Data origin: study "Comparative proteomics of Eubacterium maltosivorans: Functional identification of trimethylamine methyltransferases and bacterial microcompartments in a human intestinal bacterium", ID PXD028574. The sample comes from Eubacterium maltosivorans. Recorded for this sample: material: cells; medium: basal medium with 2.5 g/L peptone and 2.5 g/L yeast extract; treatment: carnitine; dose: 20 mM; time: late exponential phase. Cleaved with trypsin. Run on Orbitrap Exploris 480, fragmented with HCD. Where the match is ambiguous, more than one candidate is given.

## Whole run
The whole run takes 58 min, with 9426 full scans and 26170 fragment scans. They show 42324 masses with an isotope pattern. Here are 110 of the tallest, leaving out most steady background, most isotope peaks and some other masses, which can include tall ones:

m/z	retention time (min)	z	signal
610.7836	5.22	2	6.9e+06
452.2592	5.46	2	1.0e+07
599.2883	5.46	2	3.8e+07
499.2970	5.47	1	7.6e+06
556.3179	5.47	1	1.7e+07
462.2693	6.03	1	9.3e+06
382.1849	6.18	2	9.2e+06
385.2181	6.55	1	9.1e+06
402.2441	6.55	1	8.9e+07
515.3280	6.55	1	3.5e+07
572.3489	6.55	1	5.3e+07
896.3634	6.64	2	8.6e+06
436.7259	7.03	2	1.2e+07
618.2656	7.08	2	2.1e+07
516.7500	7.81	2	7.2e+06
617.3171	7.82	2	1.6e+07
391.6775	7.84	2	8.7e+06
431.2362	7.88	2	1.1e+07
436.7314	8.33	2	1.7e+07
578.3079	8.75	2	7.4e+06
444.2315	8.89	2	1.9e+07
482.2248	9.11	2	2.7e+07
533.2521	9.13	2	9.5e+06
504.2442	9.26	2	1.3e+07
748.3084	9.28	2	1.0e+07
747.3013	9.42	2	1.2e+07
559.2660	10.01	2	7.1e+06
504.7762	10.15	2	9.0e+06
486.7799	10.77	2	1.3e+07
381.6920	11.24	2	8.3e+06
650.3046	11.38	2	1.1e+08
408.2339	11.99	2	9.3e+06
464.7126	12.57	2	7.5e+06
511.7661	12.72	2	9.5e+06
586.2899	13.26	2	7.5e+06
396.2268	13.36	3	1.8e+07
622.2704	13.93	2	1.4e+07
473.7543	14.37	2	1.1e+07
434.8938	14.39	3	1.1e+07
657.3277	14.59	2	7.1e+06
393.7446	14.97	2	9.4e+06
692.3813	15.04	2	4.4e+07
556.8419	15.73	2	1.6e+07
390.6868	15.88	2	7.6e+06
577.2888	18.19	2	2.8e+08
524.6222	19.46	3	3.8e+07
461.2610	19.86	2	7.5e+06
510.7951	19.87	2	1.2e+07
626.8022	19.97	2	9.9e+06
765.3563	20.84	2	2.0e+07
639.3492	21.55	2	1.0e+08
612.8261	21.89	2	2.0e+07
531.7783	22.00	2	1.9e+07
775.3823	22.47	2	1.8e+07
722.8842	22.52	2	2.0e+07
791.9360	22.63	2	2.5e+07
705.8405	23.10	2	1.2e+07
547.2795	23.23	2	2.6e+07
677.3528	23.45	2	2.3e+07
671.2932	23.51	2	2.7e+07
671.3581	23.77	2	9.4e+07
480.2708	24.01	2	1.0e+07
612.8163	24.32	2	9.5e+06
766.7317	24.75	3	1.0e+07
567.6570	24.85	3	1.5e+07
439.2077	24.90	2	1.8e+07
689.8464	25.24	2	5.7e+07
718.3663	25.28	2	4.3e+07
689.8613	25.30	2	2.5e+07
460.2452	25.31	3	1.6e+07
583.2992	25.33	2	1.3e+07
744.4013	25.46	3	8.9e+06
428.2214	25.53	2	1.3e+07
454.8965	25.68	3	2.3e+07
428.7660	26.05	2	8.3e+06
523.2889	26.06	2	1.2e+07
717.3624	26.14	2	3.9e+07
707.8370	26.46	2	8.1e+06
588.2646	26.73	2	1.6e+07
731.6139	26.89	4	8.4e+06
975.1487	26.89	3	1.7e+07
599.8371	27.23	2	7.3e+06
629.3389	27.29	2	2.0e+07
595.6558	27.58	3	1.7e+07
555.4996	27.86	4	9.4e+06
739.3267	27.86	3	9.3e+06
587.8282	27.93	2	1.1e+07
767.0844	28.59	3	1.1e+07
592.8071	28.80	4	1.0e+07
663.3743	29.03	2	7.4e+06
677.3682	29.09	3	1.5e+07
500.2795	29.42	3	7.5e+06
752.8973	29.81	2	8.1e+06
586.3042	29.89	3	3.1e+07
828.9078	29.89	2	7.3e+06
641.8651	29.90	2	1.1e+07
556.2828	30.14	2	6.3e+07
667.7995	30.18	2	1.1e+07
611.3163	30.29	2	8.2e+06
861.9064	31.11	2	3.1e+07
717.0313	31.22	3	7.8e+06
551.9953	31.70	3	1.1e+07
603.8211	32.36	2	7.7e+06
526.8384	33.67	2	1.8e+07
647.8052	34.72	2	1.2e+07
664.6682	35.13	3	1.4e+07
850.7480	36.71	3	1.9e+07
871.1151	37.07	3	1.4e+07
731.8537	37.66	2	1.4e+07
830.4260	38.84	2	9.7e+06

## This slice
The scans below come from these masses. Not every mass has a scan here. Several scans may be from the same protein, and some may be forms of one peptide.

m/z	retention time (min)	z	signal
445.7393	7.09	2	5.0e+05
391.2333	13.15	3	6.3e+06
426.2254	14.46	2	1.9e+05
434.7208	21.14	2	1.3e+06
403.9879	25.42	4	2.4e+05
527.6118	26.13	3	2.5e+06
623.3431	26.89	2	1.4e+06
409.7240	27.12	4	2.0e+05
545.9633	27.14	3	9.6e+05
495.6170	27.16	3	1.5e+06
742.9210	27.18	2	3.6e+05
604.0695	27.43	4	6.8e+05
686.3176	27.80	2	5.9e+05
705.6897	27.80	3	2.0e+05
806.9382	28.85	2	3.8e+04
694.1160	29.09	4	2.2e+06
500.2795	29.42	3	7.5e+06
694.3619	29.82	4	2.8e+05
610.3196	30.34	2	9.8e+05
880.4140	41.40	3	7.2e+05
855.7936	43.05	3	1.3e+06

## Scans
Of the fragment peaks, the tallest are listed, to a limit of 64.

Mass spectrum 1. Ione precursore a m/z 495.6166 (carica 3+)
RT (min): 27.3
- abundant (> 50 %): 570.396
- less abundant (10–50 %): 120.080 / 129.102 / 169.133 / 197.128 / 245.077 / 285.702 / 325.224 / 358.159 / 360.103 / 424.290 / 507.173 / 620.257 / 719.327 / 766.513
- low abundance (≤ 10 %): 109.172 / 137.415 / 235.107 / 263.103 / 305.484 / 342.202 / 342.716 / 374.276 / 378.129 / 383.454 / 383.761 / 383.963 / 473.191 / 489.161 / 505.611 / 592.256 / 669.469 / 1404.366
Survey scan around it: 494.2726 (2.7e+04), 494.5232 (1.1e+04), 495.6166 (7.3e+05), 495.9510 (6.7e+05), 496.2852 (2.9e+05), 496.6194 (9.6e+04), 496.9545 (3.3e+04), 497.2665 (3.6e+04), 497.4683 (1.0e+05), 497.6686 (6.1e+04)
Proposed sequence: FDDEIVPVPVKVK (confidence 0.99)
Source protein: Acetyl-CoA acetyltransferase (CPZ25_015195, A0A4V1GMA6)
Ions assigned: imm(F) 120.080; y1-H2O 129.102; int. VP-CO 169.133; int. VP 197.128; a2 235.107; int. DE 245.077; b2 263.103; y5++ 285.702; int. PVK 325.224; int. EIV 342.202; int. DEI 358.159; int. DDE 360.103; y3 374.276; b3 378.129; y7++ 383.761; int. VPVK 424.290; b4-H2O 489.161; b4 507.173; y5 570.396; a5 592.256; b5 620.257; y6 669.469; b6 719.327; y7 766.513

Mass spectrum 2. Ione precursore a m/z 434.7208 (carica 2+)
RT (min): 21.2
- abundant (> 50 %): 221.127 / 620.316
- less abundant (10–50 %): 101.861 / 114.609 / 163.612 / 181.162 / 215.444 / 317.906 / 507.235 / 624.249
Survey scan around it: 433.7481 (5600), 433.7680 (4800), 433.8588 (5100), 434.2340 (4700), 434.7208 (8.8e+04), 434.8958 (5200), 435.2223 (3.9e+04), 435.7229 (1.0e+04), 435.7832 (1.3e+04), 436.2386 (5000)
Proposed sequence: TFLNMSR (confidence 0.90)
Source protein: XRE family transcriptional regulator (CPZ25_014255, A0A4P9CA74)
Ions assigned: a2 221.127; y4 507.235; y5 620.316

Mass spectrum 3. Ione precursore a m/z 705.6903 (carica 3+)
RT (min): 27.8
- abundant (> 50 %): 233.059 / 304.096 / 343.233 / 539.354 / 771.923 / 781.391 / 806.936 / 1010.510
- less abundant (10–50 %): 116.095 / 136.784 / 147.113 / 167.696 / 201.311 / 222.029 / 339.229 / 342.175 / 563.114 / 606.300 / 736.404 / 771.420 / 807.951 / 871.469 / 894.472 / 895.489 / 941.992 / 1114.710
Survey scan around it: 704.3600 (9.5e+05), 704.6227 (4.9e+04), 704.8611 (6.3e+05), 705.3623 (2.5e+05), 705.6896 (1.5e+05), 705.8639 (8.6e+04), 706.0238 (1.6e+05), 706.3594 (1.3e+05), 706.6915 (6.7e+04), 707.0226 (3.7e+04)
Proposed sequence: CEAAQAAGRFDDEIVPVPVK (confidence 0.90)
Source protein: Acetyl-CoA acetyltransferase (CPZ25_015195, A0A4V1GMA6)
Ions assigned: y1 147.113; b2 233.059; b3 304.096; int. AAQA 342.175; y3 343.233; y5 539.354; y14++ 771.420; y14++ isotope 771.923; y15++ 806.936

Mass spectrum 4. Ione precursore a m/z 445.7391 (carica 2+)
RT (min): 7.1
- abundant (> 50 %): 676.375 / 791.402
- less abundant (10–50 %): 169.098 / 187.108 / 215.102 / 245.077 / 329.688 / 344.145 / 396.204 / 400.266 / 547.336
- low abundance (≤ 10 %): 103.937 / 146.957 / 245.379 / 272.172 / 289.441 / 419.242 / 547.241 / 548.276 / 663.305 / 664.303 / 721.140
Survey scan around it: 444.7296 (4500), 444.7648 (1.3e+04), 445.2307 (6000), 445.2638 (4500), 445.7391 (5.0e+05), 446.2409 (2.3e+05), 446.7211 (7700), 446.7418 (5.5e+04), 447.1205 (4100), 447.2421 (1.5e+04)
Proposed sequence: VDEFPRK (confidence 0.98)
Source protein: Acetyl-CoA acetyltransferase (CPZ25_015195, A0A4V1GMA6)
Ions assigned: a2 187.108; b2 215.102; int. DE 245.077; y5-H2O++ 329.688; b3 344.145; y6++ 396.204; y3 400.266; y4 547.336; y5 676.375; y6 791.402

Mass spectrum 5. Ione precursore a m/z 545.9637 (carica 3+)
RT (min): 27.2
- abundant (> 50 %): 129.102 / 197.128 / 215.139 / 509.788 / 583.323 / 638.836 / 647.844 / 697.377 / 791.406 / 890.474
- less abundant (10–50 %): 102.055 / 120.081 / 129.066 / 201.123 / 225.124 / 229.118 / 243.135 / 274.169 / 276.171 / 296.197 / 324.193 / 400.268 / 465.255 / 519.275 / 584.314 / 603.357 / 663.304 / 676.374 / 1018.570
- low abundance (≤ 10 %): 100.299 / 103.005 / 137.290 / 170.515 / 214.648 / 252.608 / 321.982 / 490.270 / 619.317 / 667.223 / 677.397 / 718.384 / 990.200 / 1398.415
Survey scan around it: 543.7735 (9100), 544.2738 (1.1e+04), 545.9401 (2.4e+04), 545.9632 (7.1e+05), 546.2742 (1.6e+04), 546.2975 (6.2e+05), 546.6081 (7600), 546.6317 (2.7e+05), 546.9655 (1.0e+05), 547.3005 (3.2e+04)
Compared with scan 4, this peptide measures about 745.41 Da heavier. Shared peaks include that scan's y3, y5 and y6.
Proposed sequence: EIVEFKVDEFPRK (confidence 0.99)
Source protein: Acetyl-CoA acetyltransferase (CPZ25_015195, A0A4V1GMA6)
Ions assigned: a1 102.055; imm(F) 120.081; y1-H2O 129.102; int. VE-CO 201.123; a2 215.139; b2-H2O 225.124; int. VE 229.118; b2 243.135; y4++ 274.169; int. FK 276.171; b3-H2O 324.193; y3 400.268; y11+++ 465.255; int. FKVD 490.270; y8++ 509.788; y9++ 583.323; y10-H2O++ 638.836; y10++ 647.844; y5 676.374; y11++ 697.377; y6 791.406; y7 890.474; y8 1018.570

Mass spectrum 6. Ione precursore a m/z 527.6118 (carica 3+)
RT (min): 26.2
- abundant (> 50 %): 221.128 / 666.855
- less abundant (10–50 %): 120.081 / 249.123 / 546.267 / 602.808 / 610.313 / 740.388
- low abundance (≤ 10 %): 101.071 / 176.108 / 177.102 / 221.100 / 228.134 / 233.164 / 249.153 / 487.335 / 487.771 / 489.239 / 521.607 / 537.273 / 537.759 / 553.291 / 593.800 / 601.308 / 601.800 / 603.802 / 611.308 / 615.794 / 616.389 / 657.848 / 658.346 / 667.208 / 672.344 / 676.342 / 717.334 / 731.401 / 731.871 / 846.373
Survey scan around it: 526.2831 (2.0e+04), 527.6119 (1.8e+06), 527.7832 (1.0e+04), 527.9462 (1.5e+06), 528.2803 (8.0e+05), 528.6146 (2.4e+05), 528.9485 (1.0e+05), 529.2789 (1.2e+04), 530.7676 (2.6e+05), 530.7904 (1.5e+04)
Proposed sequence: TFLNMSRDELARK (confidence 0.80) or TFLNMSREDLARK (confidence 0.20)
Source protein: XRE family transcriptional regulator (CPZ25_014255, A0A4P9CA74), if the peptide is right
Ions assigned, assuming the first: imm(F) 120.081; a2 221.128; int. LN 228.134; b2 249.123; y4 487.335; y8++ 487.771; precursor-H2O+++ 521.607; y9++ 553.291; y10-H2O++ 601.308; y10-NH3++ 601.800; y10++ 610.313; y11-H2O++ 657.848; y11-NH3++ 658.346; y11++ 666.855; y6 731.401; y12-NH3++ 731.871; y12++ 740.388

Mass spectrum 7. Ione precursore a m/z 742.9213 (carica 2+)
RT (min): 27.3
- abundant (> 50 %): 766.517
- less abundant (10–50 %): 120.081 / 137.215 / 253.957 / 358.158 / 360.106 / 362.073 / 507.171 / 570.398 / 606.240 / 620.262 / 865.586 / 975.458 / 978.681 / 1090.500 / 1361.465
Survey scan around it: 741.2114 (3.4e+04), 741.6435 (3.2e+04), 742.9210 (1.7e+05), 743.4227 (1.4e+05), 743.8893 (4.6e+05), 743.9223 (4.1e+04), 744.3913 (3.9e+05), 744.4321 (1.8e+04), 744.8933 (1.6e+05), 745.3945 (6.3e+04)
The same neutral mass as scan 1, in a different charge state and at about the same time. Shared peaks include scan 1's b4, b5, y5 and y7.
Proposed sequence: FDDEIVPVPVKVK (confidence 0.90)
Source protein: Acetyl-CoA acetyltransferase (CPZ25_015195, A0A4V1GMA6)
Ions assigned: imm(F) 120.081; int. DEI 358.158; int. DDE 360.106; b4 507.171; y5 570.398; b5 620.262; y7 766.517; y8 865.586; y9 978.681

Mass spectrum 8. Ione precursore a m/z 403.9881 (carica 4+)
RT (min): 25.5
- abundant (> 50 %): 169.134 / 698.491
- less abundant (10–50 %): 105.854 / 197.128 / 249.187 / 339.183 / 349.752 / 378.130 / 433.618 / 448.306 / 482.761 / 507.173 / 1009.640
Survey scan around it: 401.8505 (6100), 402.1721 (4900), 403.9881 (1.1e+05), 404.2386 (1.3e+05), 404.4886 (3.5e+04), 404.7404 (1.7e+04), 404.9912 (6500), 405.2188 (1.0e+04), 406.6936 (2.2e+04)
Compared with scan 1, the neutral mass is about 128.10 Da heavier. The peaks in common include that scan's b3 and b4. Moved by the same mass, divided by the ion's charge: that scan's y5 to 698.491 (y6 here), y5++ to 349.752 (y6++ here).
Proposed sequence: FDDEIVPVPVKVKK (confidence 0.60)
Source protein: Acetyl-CoA acetyltransferase (CPZ25_015195, A0A4V1GMA6), if the peptide is right
Ions assigned: int. VP-CO 169.134; int. VP 197.128; y6++ 349.752; b3 378.130; b4 507.173; y6 698.491

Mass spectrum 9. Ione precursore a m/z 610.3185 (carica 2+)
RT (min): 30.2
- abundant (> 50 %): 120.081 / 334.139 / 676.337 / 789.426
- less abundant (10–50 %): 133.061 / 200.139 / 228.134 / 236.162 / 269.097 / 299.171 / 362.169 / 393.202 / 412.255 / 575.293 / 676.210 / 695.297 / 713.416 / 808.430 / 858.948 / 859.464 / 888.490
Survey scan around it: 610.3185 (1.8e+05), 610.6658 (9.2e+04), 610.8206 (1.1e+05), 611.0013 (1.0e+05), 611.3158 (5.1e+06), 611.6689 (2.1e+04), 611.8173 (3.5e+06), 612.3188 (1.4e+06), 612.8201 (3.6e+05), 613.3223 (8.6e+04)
Proposed sequence: NIALLPYTSNN (confidence 0.99)
Source protein: Small ribosomal subunit protein bS18 (rpsR, A0A4P9C9Q1)
Ions assigned: y1 133.061; a2 200.139; b2 228.134; b3 299.171; y3 334.139; int. PYT 362.169; b4 412.255; y6 695.297
Probable second peptide in the scan: ADFVLTGNWAK/2 at m/z 611.32, with y5 575.293; y6 676.337; y7 789.426; y8 888.490

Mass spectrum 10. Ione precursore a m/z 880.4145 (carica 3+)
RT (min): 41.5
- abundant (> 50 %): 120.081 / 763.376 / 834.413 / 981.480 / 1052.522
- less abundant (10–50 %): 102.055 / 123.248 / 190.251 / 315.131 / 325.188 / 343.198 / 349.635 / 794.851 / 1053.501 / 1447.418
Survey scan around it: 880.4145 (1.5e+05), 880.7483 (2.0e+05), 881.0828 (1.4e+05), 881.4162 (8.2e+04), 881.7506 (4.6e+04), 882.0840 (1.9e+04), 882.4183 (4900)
Proposed sequence: AGLTIDDMDLVEANEAFAAQSCAVGK (confidence 0.60)
Source protein: Acetyl-CoA acetyltransferase (CPZ25_015195, A0A4V1GMA6), if the peptide is right
Ions assigned: imm(E) 102.055; imm(F) 120.081; int. EAN 315.131; b4-H2O 325.188; b4 343.198; y8 763.376; y9 834.413; y10 981.480; y11 1052.522

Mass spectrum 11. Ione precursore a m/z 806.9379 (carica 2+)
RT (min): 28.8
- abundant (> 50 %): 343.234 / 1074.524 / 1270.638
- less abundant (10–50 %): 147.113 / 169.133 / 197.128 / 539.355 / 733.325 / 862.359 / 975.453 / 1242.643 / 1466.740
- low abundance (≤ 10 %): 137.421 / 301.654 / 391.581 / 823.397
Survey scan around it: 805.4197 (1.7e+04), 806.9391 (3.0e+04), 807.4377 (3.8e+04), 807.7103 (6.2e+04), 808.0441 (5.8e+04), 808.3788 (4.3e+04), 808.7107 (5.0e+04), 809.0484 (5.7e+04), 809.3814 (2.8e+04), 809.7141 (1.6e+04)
Against scan 3, this peptide measures about 502.19 Da lighter. Shared peaks include scan 3's y1, y3 and y5.
Proposed sequence: AAGRFDDEIVPVPVK (confidence 0.90)
Source protein: Acetyl-CoA acetyltransferase (CPZ25_015195, A0A4V1GMA6)
Ions assigned: y1 147.113; int. VP-CO 169.133; int. VP 197.128; y3 343.234; y5 539.355; b7 733.325; b8 862.359; b9 975.453; b10 1074.524; a12 1242.643; b12 1270.638

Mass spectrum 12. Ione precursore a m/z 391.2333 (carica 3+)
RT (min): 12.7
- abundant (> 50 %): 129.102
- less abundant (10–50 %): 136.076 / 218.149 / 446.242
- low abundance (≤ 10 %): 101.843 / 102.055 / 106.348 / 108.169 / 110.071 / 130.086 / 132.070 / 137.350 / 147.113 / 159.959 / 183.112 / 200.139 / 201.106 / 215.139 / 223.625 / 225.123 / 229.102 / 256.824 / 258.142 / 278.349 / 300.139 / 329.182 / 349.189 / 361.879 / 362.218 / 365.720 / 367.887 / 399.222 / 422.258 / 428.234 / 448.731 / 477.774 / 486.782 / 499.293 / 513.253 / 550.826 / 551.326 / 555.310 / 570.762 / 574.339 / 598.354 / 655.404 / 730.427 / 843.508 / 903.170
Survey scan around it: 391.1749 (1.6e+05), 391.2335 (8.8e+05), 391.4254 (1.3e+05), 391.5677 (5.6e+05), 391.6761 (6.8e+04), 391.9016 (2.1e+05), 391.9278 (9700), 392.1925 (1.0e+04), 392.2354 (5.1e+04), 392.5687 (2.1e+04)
Proposed sequence: AKELGVKPMAK (confidence 0.99)
Source protein: Acetyl-CoA acetyltransferase (CPZ25_015195, A0A4V1GMA6)
Ions assigned: imm(E) 102.055; y1-H2O 129.102; y1-NH3 130.086; y1 147.113; b2-NH3 183.112; b2 200.139; y2 218.149; y4++ 223.625; int. KE 258.142; int. PMA 300.139; b3 329.182; y3 349.189; y7++ 365.720; int. ELGV 399.222; y8++ 422.258; y4-H2O 428.234; y4 446.242; b9++ 477.774; y9++ 486.782; y10++ 550.826; y10++ isotope 551.326; y5 574.339; b6 598.354; y7 730.427; y8 843.508

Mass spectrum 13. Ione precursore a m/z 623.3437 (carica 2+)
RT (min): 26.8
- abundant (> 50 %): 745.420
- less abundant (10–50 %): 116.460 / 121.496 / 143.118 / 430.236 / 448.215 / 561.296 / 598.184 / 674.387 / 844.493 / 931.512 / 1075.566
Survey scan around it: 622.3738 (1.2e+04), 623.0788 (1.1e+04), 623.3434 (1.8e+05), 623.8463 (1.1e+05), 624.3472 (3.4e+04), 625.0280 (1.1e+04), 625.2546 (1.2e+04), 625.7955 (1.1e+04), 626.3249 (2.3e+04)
Proposed sequence: GLGSSVALITDGR (confidence 0.99)
Source protein: Dihydroxy-acid dehydratase (ilvD, A0A4P9C8D8)
Ions assigned: a2 143.118; y4 448.215; y5 561.296; y6 674.387; y7 745.420; y8 844.493; y9 931.512; y11 1075.566

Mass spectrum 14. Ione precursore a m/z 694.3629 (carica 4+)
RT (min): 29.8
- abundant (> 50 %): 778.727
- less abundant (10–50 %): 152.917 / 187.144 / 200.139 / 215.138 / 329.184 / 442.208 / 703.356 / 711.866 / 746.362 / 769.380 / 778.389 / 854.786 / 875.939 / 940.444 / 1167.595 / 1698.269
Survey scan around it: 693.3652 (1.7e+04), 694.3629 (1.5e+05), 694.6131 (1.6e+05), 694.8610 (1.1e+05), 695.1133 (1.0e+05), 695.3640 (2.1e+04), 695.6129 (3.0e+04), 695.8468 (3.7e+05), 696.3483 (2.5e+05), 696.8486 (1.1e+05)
Proposed sequence: TLNIPEDKLNVN(deam)GGAIALGHPVGASGCR (confidence 0.85)
Source protein: Acetyl-CoA acetyltransferase (CPZ25_015195, A0A4V1GMA6)
Ions assigned: a2 187.144; b2 215.138; b3 329.184; y9++ 442.208; y16-NH3++ 703.356; y16++ 711.866; y8 746.362; y17++ 769.380; y24+++ 778.389; y19++ 875.939; y10 940.444

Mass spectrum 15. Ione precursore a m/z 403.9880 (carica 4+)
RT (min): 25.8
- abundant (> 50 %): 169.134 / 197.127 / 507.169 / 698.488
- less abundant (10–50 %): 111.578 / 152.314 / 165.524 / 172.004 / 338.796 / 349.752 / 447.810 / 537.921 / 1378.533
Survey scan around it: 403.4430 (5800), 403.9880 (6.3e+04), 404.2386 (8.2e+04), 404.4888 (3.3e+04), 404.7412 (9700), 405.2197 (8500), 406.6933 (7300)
Against scan 1, the neutral mass is about 128.09 Da heavier. Shared peaks include that scan's b4. Shifted by that mass, divided by the ion's charge: that scan's y5 to 698.488 (y6 here), y5++ to 349.752 (y6++ here), y7++ to 447.810 (y8++ here).
Proposed sequence: FDDEIVPVPVKVKK (confidence 0.60)
Source protein: Acetyl-CoA acetyltransferase (CPZ25_015195, A0A4V1GMA6), if the peptide is right
Ions assigned: y6++ 349.752; y8++ 447.810; b4 507.169; y6 698.488

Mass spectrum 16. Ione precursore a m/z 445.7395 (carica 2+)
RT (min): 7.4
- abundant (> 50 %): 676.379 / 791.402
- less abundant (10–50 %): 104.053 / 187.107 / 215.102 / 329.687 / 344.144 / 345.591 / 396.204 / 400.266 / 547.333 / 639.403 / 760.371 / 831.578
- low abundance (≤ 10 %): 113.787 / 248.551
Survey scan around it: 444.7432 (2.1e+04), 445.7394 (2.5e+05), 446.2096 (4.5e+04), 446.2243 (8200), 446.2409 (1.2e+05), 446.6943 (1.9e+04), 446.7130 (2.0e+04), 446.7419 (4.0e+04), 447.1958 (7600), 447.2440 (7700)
The same precursor as scan 4 and at about the same time. The peaks in common include scan 4's b2, b3, y3, y4, y5, y6 and y6++.
Proposed sequence: VDEFPRK (confidence 0.98)
Source protein: Acetyl-CoA acetyltransferase (CPZ25_015195, A0A4V1GMA6)
Ions assigned: a2 187.107; b2 215.102; y5-H2O++ 329.687; b3 344.144; y6++ 396.204; y3 400.266; y4 547.333; y5 676.379; y6 791.402

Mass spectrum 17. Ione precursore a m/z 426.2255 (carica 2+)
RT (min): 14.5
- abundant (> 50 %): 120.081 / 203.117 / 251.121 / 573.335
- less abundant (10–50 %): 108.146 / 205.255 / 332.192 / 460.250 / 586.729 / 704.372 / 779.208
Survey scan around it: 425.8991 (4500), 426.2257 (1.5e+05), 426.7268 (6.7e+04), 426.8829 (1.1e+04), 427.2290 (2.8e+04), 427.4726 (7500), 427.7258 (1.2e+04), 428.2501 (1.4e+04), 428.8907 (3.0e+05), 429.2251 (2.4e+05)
Proposed sequence: FMLQNAK (confidence 0.90)
Source protein: Dihydrolipoyl dehydrogenase (lpdA, A0A4P9C7H3)
Ions assigned: imm(F) 120.081; a2 251.121; y3 332.192; y4 460.250; y5 573.335; y6 704.372

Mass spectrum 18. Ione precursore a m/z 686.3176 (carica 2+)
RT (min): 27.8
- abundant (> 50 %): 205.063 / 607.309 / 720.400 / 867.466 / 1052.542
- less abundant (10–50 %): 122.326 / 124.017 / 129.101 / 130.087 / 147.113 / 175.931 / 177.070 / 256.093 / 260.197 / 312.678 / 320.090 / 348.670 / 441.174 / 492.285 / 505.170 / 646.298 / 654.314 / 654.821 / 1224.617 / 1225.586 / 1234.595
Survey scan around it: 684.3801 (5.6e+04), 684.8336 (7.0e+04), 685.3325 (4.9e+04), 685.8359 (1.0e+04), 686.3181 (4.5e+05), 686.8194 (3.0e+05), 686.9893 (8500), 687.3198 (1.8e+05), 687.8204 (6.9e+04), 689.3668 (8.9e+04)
Proposed sequence: M(ox)GDGQFIDTMIK (confidence 0.99)
Source protein: Acetyl-CoA acetyltransferase (CPZ25_015195, A0A4V1GMA6)
Ions assigned: y1-H2O 129.101; y1-NH3 130.087; y1 147.113; a2 177.070; b2 205.063; b3-CH4SO 256.093; y2 260.197; b3 320.090; b5-CH4SO 441.174; y4 492.285; b5 505.170; y5 607.309; precursor-CH4SO++ 654.314; precursor-CH4SO++ isotope 654.821; y6 720.400; y7 867.466; y9 1052.542

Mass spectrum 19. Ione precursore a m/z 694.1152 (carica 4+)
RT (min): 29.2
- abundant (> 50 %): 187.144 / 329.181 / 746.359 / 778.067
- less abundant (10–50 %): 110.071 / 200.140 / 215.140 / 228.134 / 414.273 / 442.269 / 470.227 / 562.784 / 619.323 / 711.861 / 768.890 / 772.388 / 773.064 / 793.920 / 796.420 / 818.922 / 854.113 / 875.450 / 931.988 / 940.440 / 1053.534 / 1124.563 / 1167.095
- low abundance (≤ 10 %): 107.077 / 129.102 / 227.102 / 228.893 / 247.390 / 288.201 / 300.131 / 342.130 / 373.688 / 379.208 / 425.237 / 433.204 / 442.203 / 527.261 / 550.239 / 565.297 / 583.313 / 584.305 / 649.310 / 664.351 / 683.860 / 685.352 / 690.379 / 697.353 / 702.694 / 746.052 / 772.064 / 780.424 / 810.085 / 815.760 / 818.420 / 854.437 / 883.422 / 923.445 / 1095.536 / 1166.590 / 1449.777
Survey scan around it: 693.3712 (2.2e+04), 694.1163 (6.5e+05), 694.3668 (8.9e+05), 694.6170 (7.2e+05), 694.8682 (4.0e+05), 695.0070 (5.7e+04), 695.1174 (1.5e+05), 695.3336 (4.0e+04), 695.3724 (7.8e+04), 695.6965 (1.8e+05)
Relative to scan 14, the neutral mass is about 0.99 Da lighter. Recurring here: scan 14's b2, b3, y8, y10 and y16++. Moved by the same mass, divided by the ion's charge: that scan's y19++ to 875.450, y24+++ to 778.067.
Proposed sequence: TLNIPEDKLNVNGGAIALGHPVGASGCR (confidence 0.99)
Source protein: Acetyl-CoA acetyltransferase (CPZ25_015195, A0A4V1GMA6)
Ions assigned: imm(H) 110.071; a2 187.144; int. LN-CO 200.140; b2 215.140; int. PE 227.102; int. LN 228.134; int. NGGA 300.131; b3 329.181; int. PED 342.130; y8++ 373.688; int. ALGH 379.208; a4 414.273; b4-NH3 425.237; y9-H2O++ 433.204; b4 442.269; int. PEDK 470.227; y11++ 527.261; y6 550.239; y12++ 562.784; y13++ 619.323; y7 649.310; y21+++ 664.351; int. PEDKLN 697.353; y22+++ 702.694; y16++ 711.861; y8 746.359; b15++ 768.890; y24+++ 778.067; y25+++ 815.760; y18++ 818.420; y18++ isotope 818.922; y19++ 875.450; y9 883.422; y20++ 931.988; y10 940.440; y11 1053.534; y12 1124.563; y24++ 1166.590; y24++ isotope 1167.095

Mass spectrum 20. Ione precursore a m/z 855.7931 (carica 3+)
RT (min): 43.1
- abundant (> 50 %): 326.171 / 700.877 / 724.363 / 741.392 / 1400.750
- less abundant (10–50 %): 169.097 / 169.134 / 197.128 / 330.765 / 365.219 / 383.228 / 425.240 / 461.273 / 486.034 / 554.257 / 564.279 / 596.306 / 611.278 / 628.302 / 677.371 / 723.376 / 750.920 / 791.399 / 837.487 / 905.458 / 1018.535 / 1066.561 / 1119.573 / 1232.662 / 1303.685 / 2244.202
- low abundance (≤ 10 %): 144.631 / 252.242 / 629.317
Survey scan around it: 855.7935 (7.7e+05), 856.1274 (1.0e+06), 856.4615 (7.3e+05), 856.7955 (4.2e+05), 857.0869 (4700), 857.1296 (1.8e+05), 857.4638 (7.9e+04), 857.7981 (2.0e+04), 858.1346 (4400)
Proposed sequence: QSAVNAGIPVEVPALTLNNLCGSGLK (confidence 0.99)
Source protein: Acetyl-CoA acetyltransferase (CPZ25_015195, A0A4V1GMA6)
Ions assigned: int. PA 169.097; int. PV-CO 169.134; int. PV 197.128; int. PVE 326.171; int. PALT 383.228; int. PVEV 425.240; y5 461.273; b6-NH3 554.257; y6 564.279; b7-NH3 611.278; b7 628.302; y7 677.371; y14++ 700.877; b8-H2O 723.376; b8-NH3 724.363; b8 741.392; y8 791.399; y9 905.458; y10 1018.535; b11 1066.561; y11 1119.573; y12 1232.662; y13 1303.685; y14 1400.750

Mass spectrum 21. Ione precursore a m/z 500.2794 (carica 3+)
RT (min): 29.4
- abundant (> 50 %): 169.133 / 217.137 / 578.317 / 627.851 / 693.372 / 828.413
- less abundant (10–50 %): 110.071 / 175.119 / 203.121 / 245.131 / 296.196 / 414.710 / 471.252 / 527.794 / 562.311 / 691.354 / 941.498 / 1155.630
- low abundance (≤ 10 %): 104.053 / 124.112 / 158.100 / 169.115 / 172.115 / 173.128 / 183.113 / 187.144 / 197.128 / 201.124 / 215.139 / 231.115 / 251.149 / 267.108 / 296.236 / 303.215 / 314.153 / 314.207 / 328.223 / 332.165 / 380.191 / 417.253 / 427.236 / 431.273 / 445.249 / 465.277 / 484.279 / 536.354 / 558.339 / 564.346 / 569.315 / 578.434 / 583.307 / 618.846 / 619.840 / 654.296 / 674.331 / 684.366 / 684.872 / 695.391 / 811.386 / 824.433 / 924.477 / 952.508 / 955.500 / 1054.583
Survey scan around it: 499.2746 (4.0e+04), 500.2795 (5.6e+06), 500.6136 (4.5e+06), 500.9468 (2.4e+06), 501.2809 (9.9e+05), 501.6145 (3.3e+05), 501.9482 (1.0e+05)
Proposed sequence: IMVTLLHEMQKR (confidence 0.99)
Source protein: Acetyl-CoA acetyltransferase (CPZ25_015195, A0A4V1GMA6)
Ions assigned: imm(M) 104.053; imm(H) 110.071; int. VT-CO 173.128; y1 175.119; int. VT-H2O 183.113; int. TL-CO 187.144; int. TL-H2O 197.128; int. VT 201.124; int. MV-CO 203.121; int. TL 215.139; a2 217.137; int. MV 231.115; b2 245.131; int. LH 251.149; int. HE 267.108; int. VTL-H2O 296.196; y2 303.215; int. MVT-H2O 314.153; int. VTL 314.207; int. TLL 328.223; int. MVT 332.165; int. LHE 380.191; y6++ 414.710; a4 417.253; b4-H2O 427.236; y3 431.273; b4 445.249; y7++ 471.252; y8++ 527.794; y4 562.311; y9-H2O++ 569.315; y9++ 578.317; y10-H2O++ 618.846; y10++ 627.851; y5-NH3 674.331; y11-H2O++ 684.366; y11-H2O++ isotope 684.872; y5 691.354; y11++ 693.372; y6-NH3 811.386; y6 828.413; y7-NH3 924.477; y7 941.498; y8 1054.583; y9 1155.630

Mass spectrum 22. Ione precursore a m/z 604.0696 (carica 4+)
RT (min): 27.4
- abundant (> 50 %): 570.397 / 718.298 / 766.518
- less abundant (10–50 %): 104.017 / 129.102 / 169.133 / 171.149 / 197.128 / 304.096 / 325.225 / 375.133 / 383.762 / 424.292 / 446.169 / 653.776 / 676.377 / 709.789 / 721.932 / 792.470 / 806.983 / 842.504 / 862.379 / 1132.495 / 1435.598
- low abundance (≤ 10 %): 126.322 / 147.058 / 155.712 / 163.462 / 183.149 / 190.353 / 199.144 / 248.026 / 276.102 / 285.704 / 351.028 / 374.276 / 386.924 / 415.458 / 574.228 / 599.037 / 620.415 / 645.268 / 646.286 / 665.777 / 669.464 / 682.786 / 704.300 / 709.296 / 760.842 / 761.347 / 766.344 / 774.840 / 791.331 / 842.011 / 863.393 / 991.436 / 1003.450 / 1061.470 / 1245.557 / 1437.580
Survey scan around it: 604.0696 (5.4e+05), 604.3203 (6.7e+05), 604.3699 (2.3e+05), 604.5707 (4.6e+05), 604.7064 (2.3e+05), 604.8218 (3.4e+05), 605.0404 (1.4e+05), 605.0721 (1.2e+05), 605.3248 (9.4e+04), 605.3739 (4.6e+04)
Compared with scan 7, this peptide measures about 928.42 Da heavier. Recurring here: scan 7's y5 and y7. Shifted by that mass: that scan's b4 to 1435.598 (b13 here).
Proposed sequence: C(pam)EAAQAAGRFDDEIVPVPVKVK (confidence 0.75)
Source protein: Acetyl-CoA acetyltransferase (CPZ25_015195, A0A4V1GMA6), if the peptide is right
Ions assigned: y1-H2O 129.102; a1 147.058; int. VP-CO 169.133; int. VP 197.128; a2 276.102; y5++ 285.704; b2 304.096; int. PVK 325.225; y3 374.276; b3 375.133; y7++ 383.762; int. VPVK 424.292; b4 446.169; y5 570.397; b5 574.228; int. PVPVKV 620.415; b6 645.268; b12++ 653.776; y6 669.464; b13-H2O++ 709.296; b13-NH3++ 709.789; b13++ 718.298; y7 766.518; b14++ 774.840; b13 1435.598

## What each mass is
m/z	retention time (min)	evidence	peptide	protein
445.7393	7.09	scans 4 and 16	VDEFPRK	Acetyl-CoA acetyltransferase (A0A4V1GMA6)
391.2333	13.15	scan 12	AKELGVKPMAK	Acetyl-CoA acetyltransferase (A0A4V1GMA6)
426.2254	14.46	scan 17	FMLQNAK	lpdA
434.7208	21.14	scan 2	TFLNMSR	XRE family transcriptional regulator (A0A4P9CA74)
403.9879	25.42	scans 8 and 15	FDDEIVPVPVKVKK (uncertain)	Acetyl-CoA acetyltransferase (A0A4V1GMA6), if the peptide is right
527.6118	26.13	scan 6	TFLNMSRDELARK (uncertain)	XRE family transcriptional regulator (A0A4P9CA74), if the peptide is right
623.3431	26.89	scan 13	GLGSSVALITDGR	ilvD
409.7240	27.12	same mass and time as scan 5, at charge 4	EIVEFKVDEFPRK	Acetyl-CoA acetyltransferase (A0A4V1GMA6)
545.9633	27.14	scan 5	EIVEFKVDEFPRK	Acetyl-CoA acetyltransferase (A0A4V1GMA6)
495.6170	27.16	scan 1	FDDEIVPVPVKVK	Acetyl-CoA acetyltransferase (A0A4V1GMA6)
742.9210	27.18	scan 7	FDDEIVPVPVKVK	Acetyl-CoA acetyltransferase (A0A4V1GMA6)
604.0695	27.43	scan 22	C(pam)EAAQAAGRFDDEIVPVPVKVK (uncertain)	Acetyl-CoA acetyltransferase (A0A4V1GMA6), if the peptide is right
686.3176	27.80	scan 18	M(ox)GDGQFIDTMIK	Acetyl-CoA acetyltransferase (A0A4V1GMA6)
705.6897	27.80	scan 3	CEAAQAAGRFDDEIVPVPVK	Acetyl-CoA acetyltransferase (A0A4V1GMA6)
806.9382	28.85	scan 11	AAGRFDDEIVPVPVK	Acetyl-CoA acetyltransferase (A0A4V1GMA6)
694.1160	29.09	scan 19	TLNIPEDKLNVNGGAIALGHPVGASGCR	Acetyl-CoA acetyltransferase (A0A4V1GMA6)
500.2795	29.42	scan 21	IMVTLLHEMQKR	Acetyl-CoA acetyltransferase (A0A4V1GMA6)
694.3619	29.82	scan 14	TLNIPEDKLNVN(deam)GGAIALGHPVGASGCR	Acetyl-CoA acetyltransferase (A0A4V1GMA6)
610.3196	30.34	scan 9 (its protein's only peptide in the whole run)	NIALLPYTSNN	rpsR (rests on one peptide)
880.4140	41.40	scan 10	AGLTIDDMDLVEANEAFAAQSCAVGK (uncertain)	Acetyl-CoA acetyltransferase (A0A4V1GMA6), if the peptide is right
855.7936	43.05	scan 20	QSAVNAGIPVEVPALTLNNLCGSGLK	Acetyl-CoA acetyltransferase (A0A4V1GMA6)

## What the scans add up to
- Scans 1, 3, 4, 5, 7, 11, 12, 14, 16, 18, 19, 20 and 21: 10 peptides of Acetyl-CoA acetyltransferase (CPZ25_015195, A0A4V1GMA6). These scans cover residues 69-94, 135-146, 187-208, 210-222, 265-275 and 330-369 of its 393 residues. Scans 8, 10, 15 and 22 may belong here too.